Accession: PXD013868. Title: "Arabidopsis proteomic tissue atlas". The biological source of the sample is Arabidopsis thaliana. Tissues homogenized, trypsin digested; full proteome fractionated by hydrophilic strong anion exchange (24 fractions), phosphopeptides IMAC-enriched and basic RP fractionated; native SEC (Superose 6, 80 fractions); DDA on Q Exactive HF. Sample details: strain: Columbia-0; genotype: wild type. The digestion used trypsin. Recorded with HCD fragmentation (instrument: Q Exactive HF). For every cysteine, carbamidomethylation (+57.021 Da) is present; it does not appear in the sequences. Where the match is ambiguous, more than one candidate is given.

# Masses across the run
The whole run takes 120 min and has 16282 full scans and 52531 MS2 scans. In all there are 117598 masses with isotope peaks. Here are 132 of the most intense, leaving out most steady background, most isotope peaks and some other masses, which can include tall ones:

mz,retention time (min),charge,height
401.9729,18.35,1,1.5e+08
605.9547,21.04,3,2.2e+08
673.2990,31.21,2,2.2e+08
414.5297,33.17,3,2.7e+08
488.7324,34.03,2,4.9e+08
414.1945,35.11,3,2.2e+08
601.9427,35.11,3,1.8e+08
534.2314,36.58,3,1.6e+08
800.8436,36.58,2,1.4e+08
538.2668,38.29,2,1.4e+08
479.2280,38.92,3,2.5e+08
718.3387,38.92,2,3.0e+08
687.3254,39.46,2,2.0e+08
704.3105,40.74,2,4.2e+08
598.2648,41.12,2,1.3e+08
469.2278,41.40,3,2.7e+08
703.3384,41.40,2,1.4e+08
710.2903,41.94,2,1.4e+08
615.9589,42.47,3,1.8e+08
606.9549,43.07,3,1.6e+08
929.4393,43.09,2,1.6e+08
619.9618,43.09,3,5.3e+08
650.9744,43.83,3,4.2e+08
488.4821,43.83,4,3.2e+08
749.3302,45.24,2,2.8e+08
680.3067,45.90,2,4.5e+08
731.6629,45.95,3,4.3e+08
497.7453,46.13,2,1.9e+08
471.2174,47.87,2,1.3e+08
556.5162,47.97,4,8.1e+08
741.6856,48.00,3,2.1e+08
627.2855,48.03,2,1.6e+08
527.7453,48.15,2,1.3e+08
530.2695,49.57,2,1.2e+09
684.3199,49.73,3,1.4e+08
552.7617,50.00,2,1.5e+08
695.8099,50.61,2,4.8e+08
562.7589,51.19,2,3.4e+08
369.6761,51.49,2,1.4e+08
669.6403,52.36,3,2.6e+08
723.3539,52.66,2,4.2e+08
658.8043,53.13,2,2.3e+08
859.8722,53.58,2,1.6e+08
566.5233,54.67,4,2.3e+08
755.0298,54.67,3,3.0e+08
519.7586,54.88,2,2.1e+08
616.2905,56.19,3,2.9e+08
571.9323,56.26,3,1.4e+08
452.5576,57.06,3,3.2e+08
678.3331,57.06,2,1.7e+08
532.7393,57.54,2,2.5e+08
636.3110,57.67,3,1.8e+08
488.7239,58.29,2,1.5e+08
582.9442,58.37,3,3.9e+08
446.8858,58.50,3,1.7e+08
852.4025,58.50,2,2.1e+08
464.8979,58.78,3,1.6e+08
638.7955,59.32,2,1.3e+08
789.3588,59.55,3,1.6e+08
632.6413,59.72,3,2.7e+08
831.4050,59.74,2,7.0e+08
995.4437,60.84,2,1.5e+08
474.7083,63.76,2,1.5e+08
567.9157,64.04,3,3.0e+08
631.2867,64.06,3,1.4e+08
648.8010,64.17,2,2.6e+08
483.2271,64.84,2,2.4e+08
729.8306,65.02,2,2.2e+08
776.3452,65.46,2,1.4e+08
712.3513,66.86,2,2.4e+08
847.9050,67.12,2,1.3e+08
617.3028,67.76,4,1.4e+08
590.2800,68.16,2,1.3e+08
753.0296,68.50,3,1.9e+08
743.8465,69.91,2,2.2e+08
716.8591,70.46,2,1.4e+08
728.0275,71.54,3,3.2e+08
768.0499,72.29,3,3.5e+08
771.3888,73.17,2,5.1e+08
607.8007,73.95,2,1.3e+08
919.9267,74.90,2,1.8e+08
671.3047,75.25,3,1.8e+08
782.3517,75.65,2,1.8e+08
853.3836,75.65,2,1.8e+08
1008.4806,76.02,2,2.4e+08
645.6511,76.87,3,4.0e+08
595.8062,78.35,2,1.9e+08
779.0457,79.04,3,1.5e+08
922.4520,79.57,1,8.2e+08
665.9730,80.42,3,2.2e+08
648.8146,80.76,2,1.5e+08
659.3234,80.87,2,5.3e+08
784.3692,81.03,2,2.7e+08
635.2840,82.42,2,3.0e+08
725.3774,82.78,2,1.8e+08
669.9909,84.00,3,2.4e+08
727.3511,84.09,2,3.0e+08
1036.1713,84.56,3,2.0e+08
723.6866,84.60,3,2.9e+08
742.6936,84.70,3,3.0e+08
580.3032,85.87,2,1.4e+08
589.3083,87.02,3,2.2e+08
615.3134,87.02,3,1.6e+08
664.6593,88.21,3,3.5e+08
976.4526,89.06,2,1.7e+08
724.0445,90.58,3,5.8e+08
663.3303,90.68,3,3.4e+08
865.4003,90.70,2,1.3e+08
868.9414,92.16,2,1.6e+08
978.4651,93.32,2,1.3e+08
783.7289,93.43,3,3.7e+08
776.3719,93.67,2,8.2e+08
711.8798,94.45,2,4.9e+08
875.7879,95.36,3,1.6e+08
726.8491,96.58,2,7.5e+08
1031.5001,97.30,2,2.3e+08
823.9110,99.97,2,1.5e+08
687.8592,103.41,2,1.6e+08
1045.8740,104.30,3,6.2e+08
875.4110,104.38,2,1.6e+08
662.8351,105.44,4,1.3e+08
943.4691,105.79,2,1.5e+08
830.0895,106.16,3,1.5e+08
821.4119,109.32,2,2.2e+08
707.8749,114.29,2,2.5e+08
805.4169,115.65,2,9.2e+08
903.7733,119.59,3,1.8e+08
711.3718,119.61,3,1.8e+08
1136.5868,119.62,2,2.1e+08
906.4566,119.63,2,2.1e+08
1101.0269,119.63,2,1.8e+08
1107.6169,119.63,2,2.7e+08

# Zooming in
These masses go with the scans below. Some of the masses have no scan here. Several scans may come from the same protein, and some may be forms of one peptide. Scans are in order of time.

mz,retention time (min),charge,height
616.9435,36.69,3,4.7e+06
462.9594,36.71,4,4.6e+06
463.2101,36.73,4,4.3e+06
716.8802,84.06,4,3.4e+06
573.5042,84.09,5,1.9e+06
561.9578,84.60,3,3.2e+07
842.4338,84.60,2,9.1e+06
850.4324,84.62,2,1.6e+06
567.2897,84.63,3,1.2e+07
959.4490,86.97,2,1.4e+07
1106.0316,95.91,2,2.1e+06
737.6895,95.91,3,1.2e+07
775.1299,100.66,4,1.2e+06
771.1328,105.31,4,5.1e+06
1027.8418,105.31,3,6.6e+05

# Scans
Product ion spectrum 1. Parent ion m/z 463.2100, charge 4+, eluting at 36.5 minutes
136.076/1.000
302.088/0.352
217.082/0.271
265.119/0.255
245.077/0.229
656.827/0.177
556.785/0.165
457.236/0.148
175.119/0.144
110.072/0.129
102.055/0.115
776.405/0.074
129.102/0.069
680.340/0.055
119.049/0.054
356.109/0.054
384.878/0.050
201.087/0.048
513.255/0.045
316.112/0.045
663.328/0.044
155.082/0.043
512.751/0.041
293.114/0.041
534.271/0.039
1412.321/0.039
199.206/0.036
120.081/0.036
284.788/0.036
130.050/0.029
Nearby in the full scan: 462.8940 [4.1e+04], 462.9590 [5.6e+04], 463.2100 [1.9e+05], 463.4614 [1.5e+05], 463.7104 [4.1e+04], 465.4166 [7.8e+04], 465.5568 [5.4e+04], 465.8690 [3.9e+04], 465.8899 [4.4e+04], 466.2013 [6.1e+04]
Peak annotations:
136.076: imm(Y)
217.082: int ED-CO
265.119: a2
245.077: int ED
656.827: y11 2+
556.785: y9 2+
457.236: y7 2+
175.119: y1
110.072: imm(H)
102.055: imm(E)
776.405: y6
201.087: int EA
513.255: y8-NH3 2+ M+1
316.112: int DEA
663.328: y5
512.751: y8-NH3 2+
293.114: b2
Ranking:
1) YEDEAEAQHLECAKR at M+1 (0.99)
From: Phospholipase D delta (PLDDELTA, Q9C5Y0)

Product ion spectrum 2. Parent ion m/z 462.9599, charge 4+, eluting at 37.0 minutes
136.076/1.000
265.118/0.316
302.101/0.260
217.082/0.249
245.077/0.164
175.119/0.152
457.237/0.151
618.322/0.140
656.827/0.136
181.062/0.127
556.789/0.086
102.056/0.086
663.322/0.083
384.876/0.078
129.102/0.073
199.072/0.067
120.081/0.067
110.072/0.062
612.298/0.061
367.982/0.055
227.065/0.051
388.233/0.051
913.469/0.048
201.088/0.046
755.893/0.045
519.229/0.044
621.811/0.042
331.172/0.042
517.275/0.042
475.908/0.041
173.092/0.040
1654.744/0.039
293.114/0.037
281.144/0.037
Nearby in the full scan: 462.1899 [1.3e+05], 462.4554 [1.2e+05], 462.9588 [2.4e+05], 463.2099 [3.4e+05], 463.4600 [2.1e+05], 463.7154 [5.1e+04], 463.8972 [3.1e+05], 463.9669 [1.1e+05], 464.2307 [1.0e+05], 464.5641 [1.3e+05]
Peak annotations:
136.076: imm(Y)
265.118: a2
217.082: int ED-CO
245.077: int ED
175.119: y1
457.237: y7 2+
656.827: y11 2+
556.789: y9 2+
102.056: imm(E)
663.322: y5
110.072: imm(H)
612.298: y10-H2O 2+
227.065: int ED-H2O
913.469: y7
201.088: int EA
173.092: int EA-CO
293.114: b2
Ranking:
1) YEDEAEAQHLECAKR (0.90)
From: Phospholipase D delta (PLDDELTA, Q9C5Y0)

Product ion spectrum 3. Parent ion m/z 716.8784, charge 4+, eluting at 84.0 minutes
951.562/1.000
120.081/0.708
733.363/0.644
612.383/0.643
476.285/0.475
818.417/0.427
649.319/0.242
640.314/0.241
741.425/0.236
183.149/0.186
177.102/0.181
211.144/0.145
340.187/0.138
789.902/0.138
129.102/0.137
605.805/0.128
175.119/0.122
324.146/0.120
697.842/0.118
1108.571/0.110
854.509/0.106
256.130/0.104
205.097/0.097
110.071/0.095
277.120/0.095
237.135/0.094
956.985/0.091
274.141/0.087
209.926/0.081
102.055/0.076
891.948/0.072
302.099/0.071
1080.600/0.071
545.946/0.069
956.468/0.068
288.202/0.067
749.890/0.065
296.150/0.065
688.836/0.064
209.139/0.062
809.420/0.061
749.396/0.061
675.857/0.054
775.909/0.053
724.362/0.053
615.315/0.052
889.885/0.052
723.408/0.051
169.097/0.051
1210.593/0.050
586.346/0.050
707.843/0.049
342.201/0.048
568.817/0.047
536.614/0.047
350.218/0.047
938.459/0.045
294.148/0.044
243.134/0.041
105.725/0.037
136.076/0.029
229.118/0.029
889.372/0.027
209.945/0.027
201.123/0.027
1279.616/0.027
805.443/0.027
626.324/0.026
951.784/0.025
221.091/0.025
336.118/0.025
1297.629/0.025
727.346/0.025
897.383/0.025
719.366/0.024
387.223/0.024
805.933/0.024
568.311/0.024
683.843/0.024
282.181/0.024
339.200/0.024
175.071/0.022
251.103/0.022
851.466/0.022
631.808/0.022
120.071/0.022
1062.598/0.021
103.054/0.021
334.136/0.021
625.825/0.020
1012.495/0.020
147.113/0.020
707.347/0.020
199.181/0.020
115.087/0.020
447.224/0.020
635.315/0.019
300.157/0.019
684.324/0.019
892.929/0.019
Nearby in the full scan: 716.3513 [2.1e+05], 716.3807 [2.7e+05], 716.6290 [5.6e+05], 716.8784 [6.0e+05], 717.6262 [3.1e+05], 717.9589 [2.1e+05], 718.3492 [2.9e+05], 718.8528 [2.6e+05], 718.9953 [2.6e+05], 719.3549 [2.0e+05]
Peak annotations:
951.562: y8
120.081: imm(F)
733.363: b13 2+
612.383: y5
476.285: y8 2+
818.417: b15 2+
649.319: b11 2+
640.314: b11-H2O 2+
741.425: y6
183.149: int PL-CO
177.102: int GF-CO
211.144: int PL
340.187: int EPL
789.902: b14 2+
605.805: b10 2+
175.119: y1
697.842: b12 2+
854.509: y7
256.130: int SPA
205.097: int GF
110.071: imm(H)
277.120: int FE
237.135: b2
102.055: imm(E)
891.948: b16 2+
1080.600: y9
545.946: b15 3+
956.468: b17 2+
288.202: y2
688.836: b12-H2O 2+
209.139: a2
724.362: b13-H2O 2+
615.315: int PALGFE
723.408: b6
169.097: int PA
1210.593: b10
586.346: b5
350.218: b3
243.134: int LE
1279.616: b11-H2O
1297.629: b11
282.181: int PAL
339.200: int PALG
851.466: b7
1062.598: y9-H2O
447.224: int LGFE
Ranking:
1) HVLHVHQTEESPALGFEPLEPNILR at M+2 (0.99)
From: DNA replication licensing factor MCM7 (MCM7, P43299)

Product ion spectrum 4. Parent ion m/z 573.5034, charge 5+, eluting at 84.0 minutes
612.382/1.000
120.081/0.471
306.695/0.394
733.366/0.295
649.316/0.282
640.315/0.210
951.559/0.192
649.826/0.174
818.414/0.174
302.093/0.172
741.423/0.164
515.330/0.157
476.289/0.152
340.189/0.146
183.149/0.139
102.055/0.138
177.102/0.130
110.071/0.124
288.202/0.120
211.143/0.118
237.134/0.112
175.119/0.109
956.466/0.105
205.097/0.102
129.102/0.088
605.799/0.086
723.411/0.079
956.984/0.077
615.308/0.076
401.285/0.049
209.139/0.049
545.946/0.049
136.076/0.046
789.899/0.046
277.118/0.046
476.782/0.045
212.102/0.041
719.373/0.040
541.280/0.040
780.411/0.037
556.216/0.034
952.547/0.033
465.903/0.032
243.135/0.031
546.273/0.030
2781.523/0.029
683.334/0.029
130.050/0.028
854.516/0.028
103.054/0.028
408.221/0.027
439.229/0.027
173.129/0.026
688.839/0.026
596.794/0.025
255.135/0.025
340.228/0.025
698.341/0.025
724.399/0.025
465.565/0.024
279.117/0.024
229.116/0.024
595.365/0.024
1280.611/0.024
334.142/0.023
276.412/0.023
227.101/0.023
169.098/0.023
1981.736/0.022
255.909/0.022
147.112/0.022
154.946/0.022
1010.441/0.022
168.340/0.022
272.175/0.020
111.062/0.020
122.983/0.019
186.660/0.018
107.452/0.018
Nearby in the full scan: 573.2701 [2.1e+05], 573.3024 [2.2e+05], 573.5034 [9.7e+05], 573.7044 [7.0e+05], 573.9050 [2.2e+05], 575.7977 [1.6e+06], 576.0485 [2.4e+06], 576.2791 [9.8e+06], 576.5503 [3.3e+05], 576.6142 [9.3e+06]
Peak annotations:
612.382: y5
120.081: imm(F)
306.695: y5 2+
733.366: b13 2+
649.316: b11 2+
640.315: b11-H2O 2+
951.559: y8
818.414: b15 2+
741.423: y6
515.330: y4
476.289: y8 2+
340.189: int EPL
183.149: int PL-CO
102.055: imm(E)
177.102: int GF-CO
110.071: imm(H)
288.202: y2
211.143: int PL
237.134: b2
175.119: y1
956.466: b17 2+
205.097: int GF
605.799: b10 2+
723.411: b6
615.308: int PALGFE
401.285: y3
209.139: a2
545.946: b15 3+
789.899: b14 2+
277.118: int FE
212.102: int PN
541.280: b9 2+
465.903: b12 3+ M+1
243.135: int LE
854.516: y7
688.839: b12-H2O 2+
596.794: b10-H2O 2+
724.399: y6-NH3
465.565: b12 3+
1280.611: b11-NH3
334.142: int GFE
227.101: int EP
169.098: int PA
Ranking:
1) HVLHVHQTEESPALGFEPLEPNILR at M+1 (0.99)
From: DNA replication licensing factor MCM7 (MCM7, P43299)

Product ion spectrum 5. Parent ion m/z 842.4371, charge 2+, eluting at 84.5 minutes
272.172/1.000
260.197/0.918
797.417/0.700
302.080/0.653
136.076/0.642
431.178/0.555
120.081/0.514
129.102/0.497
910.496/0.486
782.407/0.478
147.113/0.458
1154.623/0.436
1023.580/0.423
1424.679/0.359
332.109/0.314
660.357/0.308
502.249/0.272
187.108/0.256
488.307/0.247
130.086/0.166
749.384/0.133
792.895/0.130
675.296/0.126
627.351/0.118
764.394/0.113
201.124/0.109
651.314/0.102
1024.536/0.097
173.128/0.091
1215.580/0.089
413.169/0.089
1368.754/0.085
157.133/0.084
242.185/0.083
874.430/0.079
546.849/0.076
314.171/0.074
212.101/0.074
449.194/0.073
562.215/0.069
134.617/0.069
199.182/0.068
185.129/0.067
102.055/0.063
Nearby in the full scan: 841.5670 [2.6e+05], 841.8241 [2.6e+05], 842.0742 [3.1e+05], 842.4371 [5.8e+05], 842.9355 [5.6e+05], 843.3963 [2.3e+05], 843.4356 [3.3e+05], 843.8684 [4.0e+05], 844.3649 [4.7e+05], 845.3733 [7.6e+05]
Peak annotations:
260.197: y2
797.417: y7
431.178: b4
129.102: y1-H2O
910.496: y8
147.113: y1
1154.623: y10
1023.580: y9
1424.679: b13
332.109: int SED
660.357: y6
187.108: b2
488.307: y4
130.086: y1-NH3
749.384: y13 2+
792.895: y14 2+
627.351: y11 2+
413.169: b4-H2O
242.185: y2-H2O
102.055: imm(E)
Ranking:
1) VSEDVMLLHGDLDLK (0.99)
From: Phospholipase D delta (PLDDELTA, Q9C5Y0)

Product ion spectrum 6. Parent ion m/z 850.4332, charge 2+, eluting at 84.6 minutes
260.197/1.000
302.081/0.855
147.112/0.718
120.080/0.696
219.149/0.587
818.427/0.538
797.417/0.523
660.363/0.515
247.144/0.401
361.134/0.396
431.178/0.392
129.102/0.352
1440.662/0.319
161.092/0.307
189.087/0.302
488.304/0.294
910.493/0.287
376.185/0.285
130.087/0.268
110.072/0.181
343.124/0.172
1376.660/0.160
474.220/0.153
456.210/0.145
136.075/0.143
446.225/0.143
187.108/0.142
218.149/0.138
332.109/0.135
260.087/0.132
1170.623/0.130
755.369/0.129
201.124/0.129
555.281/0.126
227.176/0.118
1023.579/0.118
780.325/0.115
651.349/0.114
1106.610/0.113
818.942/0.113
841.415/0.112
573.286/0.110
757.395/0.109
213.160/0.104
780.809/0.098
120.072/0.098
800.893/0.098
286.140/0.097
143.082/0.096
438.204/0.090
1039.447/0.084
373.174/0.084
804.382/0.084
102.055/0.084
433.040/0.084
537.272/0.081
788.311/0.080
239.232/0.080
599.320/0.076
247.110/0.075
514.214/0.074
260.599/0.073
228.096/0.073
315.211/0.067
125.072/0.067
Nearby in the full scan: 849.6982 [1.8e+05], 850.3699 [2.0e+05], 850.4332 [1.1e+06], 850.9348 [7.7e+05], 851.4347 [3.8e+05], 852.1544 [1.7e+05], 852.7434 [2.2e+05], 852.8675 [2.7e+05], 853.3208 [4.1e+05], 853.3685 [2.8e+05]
Relative to scan 5, the neutral mass is about 15.99 Da heavier. Recurring here: that scan's b4, y1, y2, y4, y6, y7, y8 and y9. Shifted by that mass, divided by the ion's charge: that scan's b13 to 1440.662, y10 to 1170.623, y13 2+ to 757.395, y14 2+ to 800.893.
Peak annotations:
260.197: y2
147.112: y1
818.427: p-CH4SO 2+
797.417: y7
660.363: y6
431.178: b4
129.102: y1-H2O
1440.662: b13
488.304: y4
910.493: y8
130.087: y1-NH3
110.072: imm(H)
1376.660: b13-CH4SO
187.108: b2
332.109: int SED
1170.623: y10
1023.579: y9
841.415: p-H2O 2+
757.395: y13 2+
800.893: y14 2+
286.140: int GDL
102.055: imm(E)
Ranking:
1) VSEDVM(ox)LLHGDLDLK (0.99)
From: Phospholipase D delta (PLDDELTA, Q9C5Y0)

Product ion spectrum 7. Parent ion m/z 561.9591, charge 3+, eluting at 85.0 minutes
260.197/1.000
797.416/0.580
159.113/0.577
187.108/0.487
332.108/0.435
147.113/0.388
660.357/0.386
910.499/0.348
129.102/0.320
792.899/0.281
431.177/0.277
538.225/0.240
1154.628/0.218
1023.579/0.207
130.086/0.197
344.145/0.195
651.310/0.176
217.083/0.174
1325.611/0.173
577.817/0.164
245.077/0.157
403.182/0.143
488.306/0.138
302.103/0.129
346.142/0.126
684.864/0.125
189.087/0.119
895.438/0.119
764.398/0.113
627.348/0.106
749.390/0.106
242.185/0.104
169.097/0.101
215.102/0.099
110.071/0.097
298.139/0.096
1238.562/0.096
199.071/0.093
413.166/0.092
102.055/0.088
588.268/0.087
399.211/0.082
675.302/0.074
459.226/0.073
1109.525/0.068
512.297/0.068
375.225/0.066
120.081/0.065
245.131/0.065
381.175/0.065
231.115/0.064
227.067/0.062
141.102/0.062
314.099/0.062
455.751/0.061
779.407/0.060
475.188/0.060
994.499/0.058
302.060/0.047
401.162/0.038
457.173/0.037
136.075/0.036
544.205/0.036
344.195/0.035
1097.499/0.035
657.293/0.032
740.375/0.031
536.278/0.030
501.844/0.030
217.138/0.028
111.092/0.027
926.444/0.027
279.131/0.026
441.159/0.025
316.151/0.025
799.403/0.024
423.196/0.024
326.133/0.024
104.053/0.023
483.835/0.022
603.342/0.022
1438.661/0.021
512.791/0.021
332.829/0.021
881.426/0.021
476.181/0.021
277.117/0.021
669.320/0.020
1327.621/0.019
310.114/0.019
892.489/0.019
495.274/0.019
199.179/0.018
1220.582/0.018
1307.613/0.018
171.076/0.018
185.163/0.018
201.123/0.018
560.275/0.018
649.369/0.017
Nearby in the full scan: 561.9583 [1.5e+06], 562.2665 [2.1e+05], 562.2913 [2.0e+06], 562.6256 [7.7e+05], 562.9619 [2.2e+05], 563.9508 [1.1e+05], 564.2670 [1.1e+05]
The same neutral mass as scan 5, in a different charge state and at about the same time. Shared peaks include scan 5's y6, y7, y8, y9, y10, y11 2+, y13 2+ and y14 2+.
Peak annotations:
260.197: y2
797.416: y7
159.113: a2
187.108: b2
332.108: int SED
147.113: y1
660.357: y6
910.499: y8
129.102: y1-H2O
792.899: y14 2+
431.177: b4
1154.628: y10
1023.579: y9
130.086: y1-NH3
344.145: int EDV
217.083: int SE
577.817: y10 2+
245.077: int ED
403.182: a4
488.306: y4
346.142: int DVM
684.864: y12 2+
189.087: int SE-CO
627.348: y11 2+
749.390: y13 2+
242.185: y2-H2O
169.097: b2-H2O
215.102: int DV
110.071: imm(H)
298.139: b3-H2O
199.071: int SE-H2O
413.166: b4-H2O
102.055: imm(E)
399.211: y7 2+
459.226: int DVML
512.297: y9 2+
375.225: y3
245.131: int ML
231.115: int VM
227.067: int ED-H2O
314.099: int SED-H2O
455.751: y8 2+
779.407: y7-H2O
475.188: int EDVM
740.375: y13-H2O 2+
217.138: int ML-CO
316.151: b3
423.196: int LHGD
326.133: int EDV-H2O
104.053: imm(M)
603.342: y5
310.114: int HGD
892.489: y8-H2O
495.274: int MLLH
Ranking:
1) VSEDVMLLHGDLDLK (0.99)
From: Phospholipase D delta (PLDDELTA, Q9C5Y0)

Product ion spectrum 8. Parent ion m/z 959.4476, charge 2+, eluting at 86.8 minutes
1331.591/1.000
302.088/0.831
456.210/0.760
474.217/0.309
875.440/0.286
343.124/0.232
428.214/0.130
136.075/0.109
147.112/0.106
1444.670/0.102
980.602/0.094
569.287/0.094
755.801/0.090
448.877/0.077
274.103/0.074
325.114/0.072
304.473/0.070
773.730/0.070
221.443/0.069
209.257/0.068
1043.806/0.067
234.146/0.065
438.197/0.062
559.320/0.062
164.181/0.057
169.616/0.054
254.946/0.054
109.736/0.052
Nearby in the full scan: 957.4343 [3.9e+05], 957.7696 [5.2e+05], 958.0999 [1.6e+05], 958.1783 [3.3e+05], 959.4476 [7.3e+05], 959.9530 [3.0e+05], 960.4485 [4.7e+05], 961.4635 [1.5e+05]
Peak annotations:
1331.591: y11
456.210: b5-H2O
474.217: b5
875.440: y7
343.124: b4-H2O
147.112: y1
1444.670: y12
569.287: b6-H2O
274.103: b3
234.146: y2
Ranking:
1) DGTSIIPEDDPCVWVSK (0.90)
From: Phospholipase D delta (PLDDELTA, Q9C5Y0)

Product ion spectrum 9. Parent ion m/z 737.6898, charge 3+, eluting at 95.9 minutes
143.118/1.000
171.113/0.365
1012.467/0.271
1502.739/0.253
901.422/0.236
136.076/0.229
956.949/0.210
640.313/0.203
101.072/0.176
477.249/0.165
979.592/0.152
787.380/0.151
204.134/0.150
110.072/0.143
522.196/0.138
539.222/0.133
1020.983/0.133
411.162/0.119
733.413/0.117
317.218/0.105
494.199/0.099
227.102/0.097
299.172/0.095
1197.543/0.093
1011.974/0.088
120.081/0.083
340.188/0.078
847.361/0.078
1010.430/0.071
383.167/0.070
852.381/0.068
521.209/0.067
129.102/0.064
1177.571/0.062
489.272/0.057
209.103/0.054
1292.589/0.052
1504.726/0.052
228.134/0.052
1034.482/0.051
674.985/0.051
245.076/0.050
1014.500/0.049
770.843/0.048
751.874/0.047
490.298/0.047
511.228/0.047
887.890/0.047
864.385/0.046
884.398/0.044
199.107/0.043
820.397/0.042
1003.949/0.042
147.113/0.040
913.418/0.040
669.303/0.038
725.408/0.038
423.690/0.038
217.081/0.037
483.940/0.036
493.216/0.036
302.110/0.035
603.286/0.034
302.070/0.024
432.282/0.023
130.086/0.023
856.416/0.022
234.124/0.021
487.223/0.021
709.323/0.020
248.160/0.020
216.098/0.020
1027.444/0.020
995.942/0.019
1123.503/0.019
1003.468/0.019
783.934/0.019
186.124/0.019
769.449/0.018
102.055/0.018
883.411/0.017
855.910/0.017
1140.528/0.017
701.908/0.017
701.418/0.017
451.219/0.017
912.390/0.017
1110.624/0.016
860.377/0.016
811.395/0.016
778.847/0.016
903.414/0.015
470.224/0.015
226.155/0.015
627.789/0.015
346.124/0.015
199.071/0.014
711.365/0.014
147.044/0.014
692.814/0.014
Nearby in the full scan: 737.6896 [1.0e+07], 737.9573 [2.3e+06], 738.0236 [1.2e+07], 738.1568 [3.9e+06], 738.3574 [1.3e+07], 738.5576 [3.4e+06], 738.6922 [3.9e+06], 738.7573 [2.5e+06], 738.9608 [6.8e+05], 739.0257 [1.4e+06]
Peak annotations:
143.118: a2
171.113: b2
1012.467: y17-NH3 2+
1502.739: y12
901.422: y7
136.076: imm(Y)
956.949: y16 2+
640.313: y5
101.072: imm(Q)
477.249: y4
787.380: y6
204.134: y2
110.072: imm(H)
1020.983: y17 2+
411.162: int SDAH
317.218: y3
299.172: b3
1197.543: b11
1011.974: y17-H2O 2+
120.081: imm(F)
129.102: y1-H2O
1177.571: y9
209.103: int AH
1292.589: y10
228.134: int VQ
1034.482: b10
1014.500: y8
751.874: y12 2+
884.398: y7-NH3
820.397: y13 2+
147.113: y1
913.418: y15 2+
130.086: y1-NH3
856.416: y14 2+ M+1
709.323: b7
216.098: int QS
995.942: b17-NH3 2+
186.124: y2-H2O
855.910: y14 2+
451.219: y7 2+
811.395: y13-H2O 2+
Ranking:
1) AVQSDAHPLDYLNFYCLGK (0.99)
From: Phospholipase D delta (PLDDELTA, Q9C5Y0)

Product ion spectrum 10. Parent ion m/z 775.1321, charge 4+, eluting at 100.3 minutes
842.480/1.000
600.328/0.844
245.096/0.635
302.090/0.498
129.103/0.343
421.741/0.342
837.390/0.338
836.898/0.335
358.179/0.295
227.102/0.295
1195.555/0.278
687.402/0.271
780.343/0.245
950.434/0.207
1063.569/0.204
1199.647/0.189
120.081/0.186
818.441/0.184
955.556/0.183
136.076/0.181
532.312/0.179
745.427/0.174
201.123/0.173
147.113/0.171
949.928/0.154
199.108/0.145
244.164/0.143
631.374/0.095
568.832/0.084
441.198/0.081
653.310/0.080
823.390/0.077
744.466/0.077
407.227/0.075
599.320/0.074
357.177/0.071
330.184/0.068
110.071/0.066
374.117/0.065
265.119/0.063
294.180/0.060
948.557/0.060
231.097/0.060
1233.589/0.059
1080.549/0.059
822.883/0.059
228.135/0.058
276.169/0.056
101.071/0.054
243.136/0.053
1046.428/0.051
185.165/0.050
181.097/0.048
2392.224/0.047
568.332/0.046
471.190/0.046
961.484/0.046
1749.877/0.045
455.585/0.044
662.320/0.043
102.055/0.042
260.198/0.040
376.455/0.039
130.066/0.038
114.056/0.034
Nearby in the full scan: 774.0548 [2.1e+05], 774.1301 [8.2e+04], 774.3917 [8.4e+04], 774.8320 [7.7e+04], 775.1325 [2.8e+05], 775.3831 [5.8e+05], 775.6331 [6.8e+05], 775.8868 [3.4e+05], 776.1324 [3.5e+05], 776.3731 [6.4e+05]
Peak annotations:
842.480: y7
600.328: y10 2+
245.096: int PM(ox)
129.103: y1-H2O
421.741: y7 2+
836.898: b14 2+
358.179: int PM(ox)L
227.102: int PE
780.343: b13 2+
950.434: b16 2+ M+1
1199.647: y10
120.081: imm(F)
818.441: y14-H2O 2+
955.556: y8
136.076: imm(Y)
745.427: y6
147.113: y1
949.928: b16 2+
199.108: int PE-CO
244.164: y2
441.198: int PDDL
407.227: y3
599.320: int PPLQY
110.071: imm(H)
1080.549: y18 2+
276.169: b2
101.071: imm(Q)
568.332: y10-CH4SO 2+
471.190: int PEPM(ox)
102.055: imm(E)
Ranking:
1) FKSPDEHPFFPDDLPEPM(ox)LPPLQYPK (0.90)
From: Chorismate mutase 1, chloroplastic (CM1, P42738)

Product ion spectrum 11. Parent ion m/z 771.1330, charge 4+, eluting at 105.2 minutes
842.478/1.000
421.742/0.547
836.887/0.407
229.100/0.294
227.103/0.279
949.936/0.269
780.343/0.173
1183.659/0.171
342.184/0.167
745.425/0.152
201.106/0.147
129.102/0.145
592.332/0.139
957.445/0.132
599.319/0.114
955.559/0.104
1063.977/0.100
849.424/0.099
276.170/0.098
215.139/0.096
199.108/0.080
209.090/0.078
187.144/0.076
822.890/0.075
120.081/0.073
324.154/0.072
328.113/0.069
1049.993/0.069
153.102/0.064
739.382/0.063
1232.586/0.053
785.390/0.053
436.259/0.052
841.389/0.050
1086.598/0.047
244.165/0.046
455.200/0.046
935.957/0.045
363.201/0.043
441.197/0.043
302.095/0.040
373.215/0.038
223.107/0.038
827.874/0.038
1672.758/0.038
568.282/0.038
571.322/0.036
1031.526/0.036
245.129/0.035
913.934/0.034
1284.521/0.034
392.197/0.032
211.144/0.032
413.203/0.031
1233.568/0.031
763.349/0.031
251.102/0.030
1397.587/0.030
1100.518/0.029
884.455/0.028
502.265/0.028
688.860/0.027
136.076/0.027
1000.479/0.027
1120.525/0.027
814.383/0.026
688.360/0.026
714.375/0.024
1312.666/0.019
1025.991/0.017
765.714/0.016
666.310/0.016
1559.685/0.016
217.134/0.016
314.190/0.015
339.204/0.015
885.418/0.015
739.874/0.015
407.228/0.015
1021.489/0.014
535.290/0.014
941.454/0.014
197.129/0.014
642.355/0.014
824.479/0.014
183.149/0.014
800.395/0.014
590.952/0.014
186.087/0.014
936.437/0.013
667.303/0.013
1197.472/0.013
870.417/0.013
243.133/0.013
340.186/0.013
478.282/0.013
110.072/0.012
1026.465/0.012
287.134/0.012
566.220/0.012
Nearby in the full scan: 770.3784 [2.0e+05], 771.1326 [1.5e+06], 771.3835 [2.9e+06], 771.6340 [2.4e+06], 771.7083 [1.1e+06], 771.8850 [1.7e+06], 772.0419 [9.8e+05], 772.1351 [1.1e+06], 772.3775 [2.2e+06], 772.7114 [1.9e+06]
Compared with scan 10, this peptide measures about 16.00 Da lighter. Shared peaks include that scan's b14 2+, b16 2+, y2, y3, y6, y7, y7 2+ and y8. Shifted by that mass, divided by the ion's charge: that scan's y10 to 1183.659, y10 2+ to 592.332.
Peak annotations:
842.478: y7
421.742: y7 2+
836.887: b14 2+
229.100: int PM
227.103: int PE
949.936: b16 2+
780.343: b13 2+
1183.659: y10
342.184: int PML
745.425: y6
201.106: int PM-CO
129.102: y1-H2O
592.332: y10 2+
599.319: int PPLQY
955.559: y8
1063.977: b18 2+
276.170: b2
199.108: int PE-CO
209.090: int PE-H2O
120.081: imm(F)
324.154: int PEP
328.113: int PDD
1232.586: b10
436.259: int PPLQ
841.389: b7
1086.598: y9
244.165: y2
363.201: b3
441.197: int PDDL
373.215: y6 2+
827.874: b14-H2O 2+
1672.758: b14
568.282: int PEPML
245.129: int PF
392.197: int PFF
211.144: int LP
502.265: int PLQY
136.076: imm(Y)
1120.525: b19 2+
1559.685: b13
217.134: int PF-CO
339.204: int PLQ
885.418: b15 2+
407.228: y3
535.290: y4
183.149: int LP-CO
340.186: int LPE
478.282: y8 2+
110.072: imm(H)
Ranking:
1) FKSPDEHPFFPDDLPEPMLPPLQYPK (0.99)
From: Chorismate mutase 1, chloroplastic (CM1, P42738)

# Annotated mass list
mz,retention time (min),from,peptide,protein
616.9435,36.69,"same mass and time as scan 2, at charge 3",YEDEAEAQHLECAKR,PLDDELTA
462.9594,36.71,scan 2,YEDEAEAQHLECAKR,PLDDELTA
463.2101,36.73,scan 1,YEDEAEAQHLECAKR at M+1,PLDDELTA
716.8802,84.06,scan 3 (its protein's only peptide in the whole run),HVLHVHQTEESPALGFEPLEPNILR at M+2,MCM7 (rests on one peptide)
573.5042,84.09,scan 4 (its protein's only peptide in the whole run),HVLHVHQTEESPALGFEPLEPNILR at M+1,MCM7 (rests on one peptide)
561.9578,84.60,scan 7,VSEDVMLLHGDLDLK,PLDDELTA
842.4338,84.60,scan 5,VSEDVMLLHGDLDLK,PLDDELTA
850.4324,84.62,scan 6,VSEDVM(ox)LLHGDLDLK,PLDDELTA
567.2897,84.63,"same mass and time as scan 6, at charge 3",VSEDVM(ox)LLHGDLDLK,PLDDELTA
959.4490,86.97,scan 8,DGTSIIPEDDPCVWVSK,PLDDELTA
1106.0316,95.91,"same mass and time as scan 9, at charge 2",AVQSDAHPLDYLNFYCLGK,PLDDELTA
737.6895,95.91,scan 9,AVQSDAHPLDYLNFYCLGK,PLDDELTA
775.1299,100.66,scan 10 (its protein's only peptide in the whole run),FKSPDEHPFFPDDLPEPM(ox)LPPLQYPK,CM1 (rests on one peptide)
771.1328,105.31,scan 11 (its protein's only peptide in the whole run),FKSPDEHPFFPDDLPEPMLPPLQYPK,CM1 (rests on one peptide)
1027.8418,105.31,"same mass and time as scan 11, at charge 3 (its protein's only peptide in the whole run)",FKSPDEHPFFPDDLPEPMLPPLQYPK,CM1 (rests on one peptide)

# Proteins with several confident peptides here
- Scans 1, 2, 5, 6, 7, 8 and 9: 4 peptides of Phospholipase D delta (PLDDELTA, Q9C5Y0). These scans cover residues 5-19, 505-521, 547-561 and 670-688 of its 868 residues.